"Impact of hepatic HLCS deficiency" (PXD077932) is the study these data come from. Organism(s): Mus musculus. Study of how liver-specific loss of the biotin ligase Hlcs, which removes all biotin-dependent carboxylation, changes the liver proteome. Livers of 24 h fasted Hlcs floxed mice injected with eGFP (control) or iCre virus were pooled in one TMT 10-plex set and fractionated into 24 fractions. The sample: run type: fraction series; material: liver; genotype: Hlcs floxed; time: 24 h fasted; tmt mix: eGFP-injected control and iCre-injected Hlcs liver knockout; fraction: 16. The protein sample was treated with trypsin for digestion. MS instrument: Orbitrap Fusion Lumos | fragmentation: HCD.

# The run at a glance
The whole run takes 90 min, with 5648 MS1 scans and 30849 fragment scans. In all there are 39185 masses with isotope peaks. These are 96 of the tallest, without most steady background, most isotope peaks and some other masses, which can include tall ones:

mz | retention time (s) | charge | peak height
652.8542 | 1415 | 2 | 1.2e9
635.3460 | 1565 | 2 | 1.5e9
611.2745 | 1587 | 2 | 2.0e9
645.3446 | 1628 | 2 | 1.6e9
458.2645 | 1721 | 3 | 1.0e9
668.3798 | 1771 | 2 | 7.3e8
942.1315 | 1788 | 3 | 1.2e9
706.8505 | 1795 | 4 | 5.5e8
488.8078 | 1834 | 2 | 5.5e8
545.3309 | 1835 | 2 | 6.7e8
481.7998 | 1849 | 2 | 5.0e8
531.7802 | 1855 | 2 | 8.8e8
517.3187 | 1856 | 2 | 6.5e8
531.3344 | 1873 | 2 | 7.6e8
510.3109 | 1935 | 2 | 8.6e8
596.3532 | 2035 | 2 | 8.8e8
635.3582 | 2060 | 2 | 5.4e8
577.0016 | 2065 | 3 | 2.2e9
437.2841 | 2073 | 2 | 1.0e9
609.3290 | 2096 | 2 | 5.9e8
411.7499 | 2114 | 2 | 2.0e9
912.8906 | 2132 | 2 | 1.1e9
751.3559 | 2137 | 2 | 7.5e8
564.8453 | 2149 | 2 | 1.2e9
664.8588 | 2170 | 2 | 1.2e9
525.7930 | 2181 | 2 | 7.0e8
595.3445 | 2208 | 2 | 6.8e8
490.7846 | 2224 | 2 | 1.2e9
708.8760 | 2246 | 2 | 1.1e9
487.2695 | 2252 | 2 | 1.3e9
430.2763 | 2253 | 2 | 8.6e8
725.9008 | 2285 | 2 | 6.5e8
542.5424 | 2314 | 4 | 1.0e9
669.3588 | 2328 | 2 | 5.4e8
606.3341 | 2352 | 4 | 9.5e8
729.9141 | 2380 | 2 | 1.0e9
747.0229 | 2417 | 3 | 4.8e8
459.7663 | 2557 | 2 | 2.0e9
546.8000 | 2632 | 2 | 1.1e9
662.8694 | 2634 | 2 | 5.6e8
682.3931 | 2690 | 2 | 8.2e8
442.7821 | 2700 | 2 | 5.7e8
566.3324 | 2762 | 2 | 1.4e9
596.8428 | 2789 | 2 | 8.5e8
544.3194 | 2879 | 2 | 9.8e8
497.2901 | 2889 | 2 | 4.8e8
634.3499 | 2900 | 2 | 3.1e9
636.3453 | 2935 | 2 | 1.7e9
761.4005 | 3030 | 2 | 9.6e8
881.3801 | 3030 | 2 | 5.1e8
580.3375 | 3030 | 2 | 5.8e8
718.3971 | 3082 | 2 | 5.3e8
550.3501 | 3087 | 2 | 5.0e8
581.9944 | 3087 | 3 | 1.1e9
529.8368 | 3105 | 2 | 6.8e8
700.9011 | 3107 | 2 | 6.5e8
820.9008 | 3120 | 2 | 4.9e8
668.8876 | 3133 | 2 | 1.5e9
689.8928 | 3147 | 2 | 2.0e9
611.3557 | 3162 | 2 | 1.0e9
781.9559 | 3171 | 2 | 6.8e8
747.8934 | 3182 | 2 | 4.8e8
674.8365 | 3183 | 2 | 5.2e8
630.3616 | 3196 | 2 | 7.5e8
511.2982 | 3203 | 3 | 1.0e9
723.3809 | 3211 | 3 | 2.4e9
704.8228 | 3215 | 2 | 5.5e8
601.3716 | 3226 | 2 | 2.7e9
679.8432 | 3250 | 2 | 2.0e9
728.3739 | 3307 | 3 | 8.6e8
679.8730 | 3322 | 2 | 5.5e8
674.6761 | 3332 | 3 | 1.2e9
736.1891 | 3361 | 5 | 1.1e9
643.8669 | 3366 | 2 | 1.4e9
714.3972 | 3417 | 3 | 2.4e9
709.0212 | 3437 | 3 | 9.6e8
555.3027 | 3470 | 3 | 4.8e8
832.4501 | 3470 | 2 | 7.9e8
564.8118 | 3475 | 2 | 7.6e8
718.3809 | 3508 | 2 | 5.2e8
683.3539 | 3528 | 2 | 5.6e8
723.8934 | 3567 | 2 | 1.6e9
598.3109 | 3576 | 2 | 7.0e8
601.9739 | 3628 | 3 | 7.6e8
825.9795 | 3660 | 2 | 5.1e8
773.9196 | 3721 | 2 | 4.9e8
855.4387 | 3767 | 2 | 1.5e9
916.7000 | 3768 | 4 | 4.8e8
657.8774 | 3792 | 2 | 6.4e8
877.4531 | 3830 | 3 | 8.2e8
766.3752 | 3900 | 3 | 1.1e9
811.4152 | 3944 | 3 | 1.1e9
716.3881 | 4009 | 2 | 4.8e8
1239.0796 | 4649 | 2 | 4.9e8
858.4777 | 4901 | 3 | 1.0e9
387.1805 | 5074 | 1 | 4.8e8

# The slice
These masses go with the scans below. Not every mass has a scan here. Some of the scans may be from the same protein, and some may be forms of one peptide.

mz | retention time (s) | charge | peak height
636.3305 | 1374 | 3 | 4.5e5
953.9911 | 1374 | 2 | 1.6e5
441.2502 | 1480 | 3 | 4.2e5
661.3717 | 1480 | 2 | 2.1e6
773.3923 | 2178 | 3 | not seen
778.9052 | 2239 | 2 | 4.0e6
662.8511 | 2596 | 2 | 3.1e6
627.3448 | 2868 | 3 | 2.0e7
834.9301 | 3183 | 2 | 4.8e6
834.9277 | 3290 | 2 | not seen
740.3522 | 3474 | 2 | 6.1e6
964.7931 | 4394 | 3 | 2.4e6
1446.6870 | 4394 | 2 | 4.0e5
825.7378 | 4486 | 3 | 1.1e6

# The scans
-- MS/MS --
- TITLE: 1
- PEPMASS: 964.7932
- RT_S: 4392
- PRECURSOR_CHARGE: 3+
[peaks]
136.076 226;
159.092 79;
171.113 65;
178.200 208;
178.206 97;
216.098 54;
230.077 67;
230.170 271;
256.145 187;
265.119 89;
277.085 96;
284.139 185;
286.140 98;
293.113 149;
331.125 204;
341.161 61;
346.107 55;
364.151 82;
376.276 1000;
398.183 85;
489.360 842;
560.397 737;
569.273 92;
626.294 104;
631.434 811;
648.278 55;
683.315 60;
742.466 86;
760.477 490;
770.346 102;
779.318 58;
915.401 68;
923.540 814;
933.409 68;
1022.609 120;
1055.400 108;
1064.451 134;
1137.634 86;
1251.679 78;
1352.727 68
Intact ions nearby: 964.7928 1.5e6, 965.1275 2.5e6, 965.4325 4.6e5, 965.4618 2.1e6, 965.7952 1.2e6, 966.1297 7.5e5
Putative IDs:
  VADPWGGSYMM[+15.9949]ESLTNDVYEAALK[+229.1629] [probable]
  VADPWGGSYM[+15.9949]MESLTNDVYEAALK[+229.1629] [outside chance]
Source protein: Methylmalonyl-CoA mutase, mitochondrial (Mmut, P16332)
Ion assignments (best match):
  376.276 y1 +K[+229.1629]
  489.360 y2 +L
  560.397 y3 +A
  631.434 y4 +A
  760.477 y5 +E
  923.540 y6 +Y
  1022.609 y7 +V
  1137.634 y8 +D
  1251.679 y9 +N
  1352.727 y10 +T
  171.113 b2 +VA
  286.140 b3 +D
  569.273 b5 +PW
  626.294 b6 +G
  683.315 b7 +G
  770.346 b8 +S
  933.409 b9 +Y
  1064.451 b10 +M
  742.466 y5-H2O
  915.401 b9-H2O
  216.098 internal TN
  230.077 internal ND
  256.145 internal PW-CO
  265.119 internal YE-CO
  277.085 internal M[+15.9949]E
  284.139 internal PW
  293.113 internal YE
  331.125 internal TND
  341.161 internal PWG
  364.151 internal YEA
  398.183 internal PWGG
  648.278 internal PWGGSY
  136.076 imm. Y
  159.092 imm. W
  230.170 intact tag

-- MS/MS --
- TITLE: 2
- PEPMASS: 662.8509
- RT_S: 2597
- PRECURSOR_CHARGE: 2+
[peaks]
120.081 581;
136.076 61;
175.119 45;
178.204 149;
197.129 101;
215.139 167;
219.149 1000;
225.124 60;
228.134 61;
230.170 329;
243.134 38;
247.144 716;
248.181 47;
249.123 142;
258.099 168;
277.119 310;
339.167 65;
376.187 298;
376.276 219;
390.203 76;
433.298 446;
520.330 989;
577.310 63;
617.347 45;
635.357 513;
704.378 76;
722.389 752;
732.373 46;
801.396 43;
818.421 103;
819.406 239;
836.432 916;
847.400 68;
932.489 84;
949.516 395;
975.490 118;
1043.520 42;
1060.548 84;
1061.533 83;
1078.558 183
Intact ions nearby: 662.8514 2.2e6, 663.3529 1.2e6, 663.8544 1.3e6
Putative IDs:
  VFELNSDSGK[+229.1629] [secure]
Source protein: BSD domain-containing protein 1 (Bsdc1, Q80Y55)
Ion assignments:
  376.276 y1 +K[+229.1629]
  433.298 y2 +G
  520.330 y3 +S
  635.357 y4 +D
  722.389 y5 +S
  836.432 y6 +N
  949.516 y7 +L
  1078.558 y8 +E
  247.144 b2 +VF
  376.187 b3 +E
  617.347 y4-H2O
  704.378 y5-H2O
  818.421 y6-H2O
  819.406 y6-NH3
  932.489 y7-NH3
  1060.548 y8-H2O
  1061.533 y8-NH3
  219.149 a2
  215.139 internal EL-CO
  225.124 internal EL-H2O
  228.134 internal LN
  243.134 internal EL
  249.123 internal FE-CO
  277.119 internal FE
  390.203 internal FEL
  120.081 imm. F
  230.170 intact tag

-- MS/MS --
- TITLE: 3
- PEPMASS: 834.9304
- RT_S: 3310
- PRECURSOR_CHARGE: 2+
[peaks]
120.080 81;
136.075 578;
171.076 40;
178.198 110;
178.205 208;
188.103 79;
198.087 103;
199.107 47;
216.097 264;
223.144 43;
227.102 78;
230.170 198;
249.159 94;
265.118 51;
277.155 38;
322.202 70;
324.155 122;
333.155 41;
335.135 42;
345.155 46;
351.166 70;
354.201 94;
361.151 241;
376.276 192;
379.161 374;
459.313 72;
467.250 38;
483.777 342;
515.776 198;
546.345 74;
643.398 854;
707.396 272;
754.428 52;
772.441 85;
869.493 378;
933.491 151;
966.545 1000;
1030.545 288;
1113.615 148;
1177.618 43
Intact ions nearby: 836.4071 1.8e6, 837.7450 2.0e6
Putative IDs:
  NTYIFPPEPSM[+15.9949]K[+229.1629] [probable]
Source protein: Methylmalonyl-CoA mutase, mitochondrial (Mmut, P16332)
Ion assignments:
  376.276 y1 +K[+229.1629]
  707.396 y4 +PSM[+15.9949]
  933.491 y6 +PE
  467.250 y6^2
  1030.545 y7 +P
  515.776 y7^2
  1177.618 y8 +F
  216.097 b2 +NT
  379.161 b3 +Y
  459.313 y2-CH4SO
  546.345 y3-CH4SO
  643.398 y4-CH4SO
  772.441 y5-CH4SO
  869.493 y6-CH4SO
  966.545 y7-CH4SO
  483.777 y7-CH4SO^2
  1113.615 y8-CH4SO
  198.087 b2-H2O
  361.151 b3-H2O
  188.103 a2
  351.166 a3
  199.107 internal PE-CO
  227.102 internal PE
  249.159 internal YI-CO
  265.118 internal TY
  277.155 internal YI
  324.155 internal PPE
  120.080 imm. F
  136.075 imm. Y
  230.170 intact tag

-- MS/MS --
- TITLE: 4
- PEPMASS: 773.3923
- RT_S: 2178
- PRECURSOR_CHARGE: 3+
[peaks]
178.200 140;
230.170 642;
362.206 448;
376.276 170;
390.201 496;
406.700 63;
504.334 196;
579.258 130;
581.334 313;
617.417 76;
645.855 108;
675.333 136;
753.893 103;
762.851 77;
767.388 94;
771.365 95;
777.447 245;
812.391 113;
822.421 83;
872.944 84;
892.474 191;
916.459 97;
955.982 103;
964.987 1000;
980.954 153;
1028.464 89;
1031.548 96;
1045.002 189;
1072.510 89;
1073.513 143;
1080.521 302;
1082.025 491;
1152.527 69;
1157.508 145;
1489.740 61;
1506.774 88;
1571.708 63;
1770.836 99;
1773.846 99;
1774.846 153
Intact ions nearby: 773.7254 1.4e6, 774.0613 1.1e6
Putative IDs:
  [+229.1629]-C[+57.0215]PSTHSEELRDC[+57.0215]IQK[+229.1629] [secure]
Source protein: Glutamate--cysteine ligase regulatory subunit (Gclm, O09172)
Ion assignments:
  376.276 y1 +K[+229.1629]
  504.334 y2 +Q
  617.417 y3 +I
  777.447 y4 +C[+57.0215]
  892.474 y5 +D
  581.334 y7^2 +LR
  645.855 y8^2 +E
  1506.774 y10 +SE
  753.893 y10^2
  822.421 y11^2 +H
  872.944 y12^2 +T
  916.459 y13^2 +S
  964.987 y14^2 +P
  390.201 b1 +[+229.1629]-C[+57.0215]
  675.333 b4 +PST
  812.391 b5 +H
  406.700 b5^2
  1028.464 b7 +SE
  1157.508 b8 +E
  579.258 b8^2
  771.365 b11^2 +LRD
  1031.548 y6-NH3
  1489.740 y10-NH3
  955.982 y14-H2O^2
  762.851 b11-NH3^2
  362.206 a1
  767.388 p-H2O^3
  230.170 intact tag

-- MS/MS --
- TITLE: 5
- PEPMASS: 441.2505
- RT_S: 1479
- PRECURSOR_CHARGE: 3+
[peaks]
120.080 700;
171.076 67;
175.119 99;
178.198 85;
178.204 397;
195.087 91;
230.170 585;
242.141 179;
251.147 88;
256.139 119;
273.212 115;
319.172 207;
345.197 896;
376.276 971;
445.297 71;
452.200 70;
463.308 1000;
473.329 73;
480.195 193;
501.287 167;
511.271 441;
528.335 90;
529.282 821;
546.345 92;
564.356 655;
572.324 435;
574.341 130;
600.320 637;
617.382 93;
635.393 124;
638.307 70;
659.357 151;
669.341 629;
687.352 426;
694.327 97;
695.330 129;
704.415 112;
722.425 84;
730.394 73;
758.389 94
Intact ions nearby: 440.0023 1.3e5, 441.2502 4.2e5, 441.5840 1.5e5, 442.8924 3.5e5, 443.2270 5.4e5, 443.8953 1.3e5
Putative IDs:
  [+229.1629]-DPSASATSK[+229.1629] [secure]
Source protein: Matrin-3 (Matr3, Q8K310)
Ion assignments:
  376.276 y1 +K[+229.1629]
  463.308 y2 +S
  564.356 y3 +T
  635.393 y4 +A
  722.425 y5 +S
  345.197 b1 +[+229.1629]-D
  529.282 b3 +PS
  600.320 b4 +A
  687.352 b5 +S
  758.389 b6 +A
  445.297 y2-H2O
  546.345 y3-H2O
  617.382 y4-H2O
  704.415 y5-H2O
  511.271 b3-H2O
  669.341 b5-H2O
  501.287 a3
  572.324 a4
  659.357 a5
  730.394 a6
  230.170 intact tag

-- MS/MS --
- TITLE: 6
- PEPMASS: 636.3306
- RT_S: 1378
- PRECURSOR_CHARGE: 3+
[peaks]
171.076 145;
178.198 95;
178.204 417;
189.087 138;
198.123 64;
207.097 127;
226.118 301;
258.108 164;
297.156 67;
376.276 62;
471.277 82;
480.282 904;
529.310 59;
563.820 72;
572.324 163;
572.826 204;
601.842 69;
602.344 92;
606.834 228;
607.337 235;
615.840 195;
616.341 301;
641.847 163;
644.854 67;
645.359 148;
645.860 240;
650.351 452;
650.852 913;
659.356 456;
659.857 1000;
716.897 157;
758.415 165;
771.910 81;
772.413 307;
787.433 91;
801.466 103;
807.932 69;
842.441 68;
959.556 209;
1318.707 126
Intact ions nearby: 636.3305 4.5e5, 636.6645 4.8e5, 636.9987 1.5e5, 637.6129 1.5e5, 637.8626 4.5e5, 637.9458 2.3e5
Putative IDs:
  [+229.1629]-K[+229.1629]QEDPSSSPQASTS [probable]
Source protein: Thiamine transporter 1 (Slc19a2, Q9EQN9)
Ion assignments:
  207.097 y2 +TS
  959.556 b4
  480.282 b4^2
  572.324 b6^2 +PS
  615.840 b7^2 +S
  659.356 b8^2 +S
  771.910 b10^2 +PQ
  189.087 y2-H2O
  471.277 b4-H2O^2
  606.834 b7-H2O^2
  650.351 b8-H2O^2
  198.123 internal PQ-CO
  226.118 internal PQ
  258.108 internal QE
  297.156 internal PQA
  572.826 b6^2+i
  607.337 b7-H2O^2+i

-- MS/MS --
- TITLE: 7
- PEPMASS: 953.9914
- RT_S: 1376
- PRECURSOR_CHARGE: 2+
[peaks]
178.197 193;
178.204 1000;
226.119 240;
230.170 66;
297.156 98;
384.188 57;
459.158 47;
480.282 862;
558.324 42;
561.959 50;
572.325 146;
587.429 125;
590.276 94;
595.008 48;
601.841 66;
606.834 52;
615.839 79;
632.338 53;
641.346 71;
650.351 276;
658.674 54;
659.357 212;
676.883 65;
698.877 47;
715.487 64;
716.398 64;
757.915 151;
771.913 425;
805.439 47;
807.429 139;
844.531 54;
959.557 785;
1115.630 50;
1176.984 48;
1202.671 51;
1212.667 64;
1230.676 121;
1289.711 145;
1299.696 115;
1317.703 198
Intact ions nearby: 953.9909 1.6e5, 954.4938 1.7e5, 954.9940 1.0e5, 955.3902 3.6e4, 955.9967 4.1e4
Same neutral mass as scan 6, in a different charge state and at about the same time. Recurring here: scan 6's b4, b7^2, b8^2 and b10^2.
Putative IDs:
  [+229.1629]-K[+229.1629]QEDPSSSPQASTS [secure]
Source protein: Thiamine transporter 1 (Slc19a2, Q9EQN9)
Ion assignments:
  590.276 y6
  587.429 b1 +[+229.1629]-K[+229.1629]
  715.487 b2 +Q
  844.531 b3 +E
  959.557 b4 +D
  1230.676 b7 +PSS
  615.839 b7^2
  1317.703 b8 +S
  659.357 b8^2
  771.913 b10^2 +PQ
  807.429 b11^2 +A
  1212.667 b7-H2O
  606.834 b7-H2O^2
  1299.696 b8-H2O
  650.351 b8-H2O^2
  698.877 b9-H2O^2
  1202.671 a7
  1289.711 a8
  226.119 internal PQ
  297.156 internal PQA
  384.188 internal SPQA
  230.170 intact tag

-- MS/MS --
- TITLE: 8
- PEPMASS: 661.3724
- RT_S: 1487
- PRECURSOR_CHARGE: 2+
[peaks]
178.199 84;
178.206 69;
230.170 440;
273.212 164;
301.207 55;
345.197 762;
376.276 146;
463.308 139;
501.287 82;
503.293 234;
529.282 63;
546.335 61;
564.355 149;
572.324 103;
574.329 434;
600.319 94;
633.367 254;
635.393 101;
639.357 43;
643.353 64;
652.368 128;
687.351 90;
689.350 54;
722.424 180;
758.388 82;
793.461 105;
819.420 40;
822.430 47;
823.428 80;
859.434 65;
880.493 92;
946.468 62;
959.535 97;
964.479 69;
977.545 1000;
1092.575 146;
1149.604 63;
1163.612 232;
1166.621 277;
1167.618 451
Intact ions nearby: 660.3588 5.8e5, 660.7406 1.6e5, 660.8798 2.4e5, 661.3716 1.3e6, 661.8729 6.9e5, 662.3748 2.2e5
Same neutral mass as scan 5, at another charge and at about the same time. Shared peaks include that scan's b4, b5, b6, y1, y2, y3, y4 and y5.
Putative IDs:
  [+229.1629]-DPSASATSK[+229.1629] [secure]
Source protein: Matrin-3 (Matr3, Q8K310)
Ion assignments:
  376.276 y1 +K[+229.1629]
  463.308 y2 +S
  564.355 y3 +T
  635.393 y4 +A
  722.424 y5 +S
  793.461 y6 +A
  880.493 y7 +S
  977.545 y8 +P
  345.197 b1 +[+229.1629]-D
  529.282 b3 +PS
  600.319 b4 +A
  687.351 b5 +S
  758.388 b6 +A
  859.434 b7 +T
  946.468 b8 +S
  959.535 y8-H2O
  501.287 a3
  572.324 a4
  652.368 p-H2O^2
  230.170 intact tag

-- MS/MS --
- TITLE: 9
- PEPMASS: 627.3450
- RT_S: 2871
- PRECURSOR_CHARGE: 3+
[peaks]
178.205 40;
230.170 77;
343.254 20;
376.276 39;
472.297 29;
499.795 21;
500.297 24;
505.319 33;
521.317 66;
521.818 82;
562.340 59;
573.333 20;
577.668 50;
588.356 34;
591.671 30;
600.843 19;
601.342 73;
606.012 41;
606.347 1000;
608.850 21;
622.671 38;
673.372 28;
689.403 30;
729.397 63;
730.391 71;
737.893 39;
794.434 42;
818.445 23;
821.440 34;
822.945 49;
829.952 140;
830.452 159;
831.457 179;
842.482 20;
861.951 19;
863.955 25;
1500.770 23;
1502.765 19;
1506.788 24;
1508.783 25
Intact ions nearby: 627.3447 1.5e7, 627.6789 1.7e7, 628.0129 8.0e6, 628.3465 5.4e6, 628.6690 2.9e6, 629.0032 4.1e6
Putative IDs:
  [+229.1629]-LEEQLRETM[+15.9949]EK[+229.1629] [probable]
Source protein: GrpE protein homolog 1, mitochondrial (Grpel1, Q99LP6)
Ion assignments:
  376.276 y1 +K[+229.1629]
  505.319 y2 +E
  343.254 b1 +[+229.1629]-L
  472.297 b2 +E
  601.342 b3 +E
  729.397 b4 +Q
  842.482 b5 +L
  499.795 b6^2 +R
  588.356 y3-CH4SO
  689.403 y4-CH4SO
  818.445 y5-CH4SO
  606.012 p-CH4SO^3
  230.170 intact tag
  500.297 b6^2+i

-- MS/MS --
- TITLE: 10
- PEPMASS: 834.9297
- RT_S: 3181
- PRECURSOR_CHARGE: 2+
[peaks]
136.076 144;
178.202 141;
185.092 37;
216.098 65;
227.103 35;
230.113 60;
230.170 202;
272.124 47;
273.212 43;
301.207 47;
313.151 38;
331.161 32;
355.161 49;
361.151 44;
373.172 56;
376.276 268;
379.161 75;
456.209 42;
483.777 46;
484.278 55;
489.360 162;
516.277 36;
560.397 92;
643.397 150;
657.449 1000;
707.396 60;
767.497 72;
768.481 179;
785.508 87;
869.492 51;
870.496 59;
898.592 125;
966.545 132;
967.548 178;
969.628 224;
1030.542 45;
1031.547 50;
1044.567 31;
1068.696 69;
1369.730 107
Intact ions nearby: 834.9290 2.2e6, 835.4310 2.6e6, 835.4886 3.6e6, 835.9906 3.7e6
The same precursor as scan 3, but 2 min earlier. Recurring here: scan 3's b2, b3, y1, y4 and y7.
Putative IDs:
  NTYIFPPEPSM[+15.9949]K[+229.1629] [favoured]
Source protein: Methylmalonyl-CoA mutase, mitochondrial (Mmut, P16332), if the peptide is right
Ion assignments:
  376.276 y1 +K[+229.1629]
  707.396 y4 +PSM[+15.9949]
  1030.542 y7 +PPE
  216.098 b2 +NT
  379.161 b3 +Y
  643.397 y4-CH4SO
  869.492 y6-CH4SO
  966.545 y7-CH4SO
  361.151 b3-H2O
  136.076 imm. Y
  230.170 intact tag
  1031.547 y7+i

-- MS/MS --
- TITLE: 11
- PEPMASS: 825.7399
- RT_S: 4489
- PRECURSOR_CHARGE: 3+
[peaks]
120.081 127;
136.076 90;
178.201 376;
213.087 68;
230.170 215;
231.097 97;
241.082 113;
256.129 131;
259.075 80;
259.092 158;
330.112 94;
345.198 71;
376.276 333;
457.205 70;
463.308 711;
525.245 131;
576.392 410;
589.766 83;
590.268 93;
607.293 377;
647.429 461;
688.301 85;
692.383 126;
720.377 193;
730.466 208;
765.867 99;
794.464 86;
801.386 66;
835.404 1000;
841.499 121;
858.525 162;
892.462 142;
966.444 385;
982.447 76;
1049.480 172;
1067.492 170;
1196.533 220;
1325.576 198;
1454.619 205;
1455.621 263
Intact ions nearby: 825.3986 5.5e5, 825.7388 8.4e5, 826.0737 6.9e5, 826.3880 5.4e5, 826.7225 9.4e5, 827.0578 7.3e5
Putative IDs:
  [+229.1629]-DFDLDMTEEEVQM[+15.9949]ALSK[+229.1629] [secure]
Source protein: BSD domain-containing protein 1 (Bsdc1, Q80Y55)
Ion assignments:
  376.276 y1 +K[+229.1629]
  463.308 y2 +S
  576.392 y3 +L
  647.429 y4 +A
  794.464 y5 +M[+15.9949]
  345.198 b1 +[+229.1629]-D
  607.293 b3 +FD
  720.377 b4 +L
  835.404 b5 +D
  966.444 b6 +M
  1067.492 b7 +T
  1196.533 b8 +E
  1325.576 b9 +E
  1454.619 b10 +E
  730.466 y5-CH4SO
  858.525 y6-CH4SO
  1049.480 b7-H2O
  692.383 a4
  213.087 internal TE-H2O
  231.097 internal TE
  241.082 internal EE-H2O
  259.092 internal EE
  120.081 imm. F
  230.170 intact tag
  1455.621 b10+i

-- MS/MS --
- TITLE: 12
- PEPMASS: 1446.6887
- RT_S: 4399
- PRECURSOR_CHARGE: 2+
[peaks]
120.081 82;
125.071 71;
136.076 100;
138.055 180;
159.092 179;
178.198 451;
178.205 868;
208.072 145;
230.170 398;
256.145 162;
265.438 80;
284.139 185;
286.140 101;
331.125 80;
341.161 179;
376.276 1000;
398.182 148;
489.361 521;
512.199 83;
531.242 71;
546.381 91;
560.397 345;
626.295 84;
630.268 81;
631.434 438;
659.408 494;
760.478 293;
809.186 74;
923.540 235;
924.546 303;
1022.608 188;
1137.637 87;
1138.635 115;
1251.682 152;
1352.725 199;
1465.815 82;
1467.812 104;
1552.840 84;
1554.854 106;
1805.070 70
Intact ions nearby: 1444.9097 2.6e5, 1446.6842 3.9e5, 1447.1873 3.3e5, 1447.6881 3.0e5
Same neutral mass as scan 1, at another charge and at about the same time. Recurring here: that scan's y3, y4, y5, y6, y7, y8, y9 and y10.
Putative IDs:
  VADPWGGSYMM[+15.9949]ESLTNDVYEAALK[+229.1629] [uncertain]
  VADPWGGSYM[+15.9949]MESLTNDVYEAALK[+229.1629] [uncertain]
Source protein: Methylmalonyl-CoA mutase, mitochondrial (Mmut, P16332)
Ion assignments (best match):
  376.276 y1 +K[+229.1629]
  489.361 y2 +L
  560.397 y3 +A
  631.434 y4 +A
  760.478 y5 +E
  923.540 y6 +Y
  1022.608 y7 +V
  1137.637 y8 +D
  1251.682 y9 +N
  1352.725 y10 +T
  1465.815 y11 +L
  1552.840 y12 +S
  286.140 b3 +VAD
  626.295 b6 +PWG
  256.145 internal PW-CO
  284.139 internal PW
  331.125 internal TND
  341.161 internal PWG
  398.182 internal PWGG
  136.076 imm. Y
  159.092 imm. W
  230.170 intact tag
  1138.635 y8+i

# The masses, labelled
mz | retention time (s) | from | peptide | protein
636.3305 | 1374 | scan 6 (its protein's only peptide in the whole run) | [+229.1629]-K[+229.1629]QEDPSSSPQASTS | Slc19a2 (rests on one peptide)
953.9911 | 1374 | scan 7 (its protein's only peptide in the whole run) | [+229.1629]-K[+229.1629]QEDPSSSPQASTS | Slc19a2 (rests on one peptide)
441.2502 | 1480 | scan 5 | [+229.1629]-DPSASATSK[+229.1629] | Matr3
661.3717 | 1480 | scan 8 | [+229.1629]-DPSASATSK[+229.1629] | Matr3
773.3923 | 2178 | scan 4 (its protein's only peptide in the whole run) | [+229.1629]-C[+57.0215]PSTHSEELRDC[+57.0215]IQK[+229.1629] | Gclm (rests on one peptide)
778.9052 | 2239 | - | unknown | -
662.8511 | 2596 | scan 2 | VFELNSDSGK[+229.1629] | Bsdc1
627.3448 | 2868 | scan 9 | [+229.1629]-LEEQLRETM[+15.9949]EK[+229.1629] | Grpel1
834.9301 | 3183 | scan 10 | NTYIFPPEPSM[+15.9949]K[+229.1629] (uncertain) | Mmut, if the peptide is right
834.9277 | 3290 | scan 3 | NTYIFPPEPSM[+15.9949]K[+229.1629] | Mmut
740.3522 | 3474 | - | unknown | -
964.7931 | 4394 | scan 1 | VADPWGGSYMM[+15.9949]ESLTNDVYEAALK[+229.1629] (site uncertain) | Mmut
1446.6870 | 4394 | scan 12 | VADPWGGSYMM[+15.9949]ESLTNDVYEAALK[+229.1629] (site uncertain) | Mmut
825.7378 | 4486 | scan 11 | [+229.1629]-DFDLDMTEEEVQM[+15.9949]ALSK[+229.1629] | Bsdc1

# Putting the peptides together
- Scans 1, 3 and 12: 2 peptides of Methylmalonyl-CoA mutase, mitochondrial (Mmut, P16332). These scans cover residues 227-238 and 419-442 of its 748 residues. Scan 10 may belong here too.
- Scans 2 and 11: 2 peptides of BSD domain-containing protein 1 (Bsdc1, Q80Y55). These scans cover residues 364-373 and 395-411 of its 427 residues.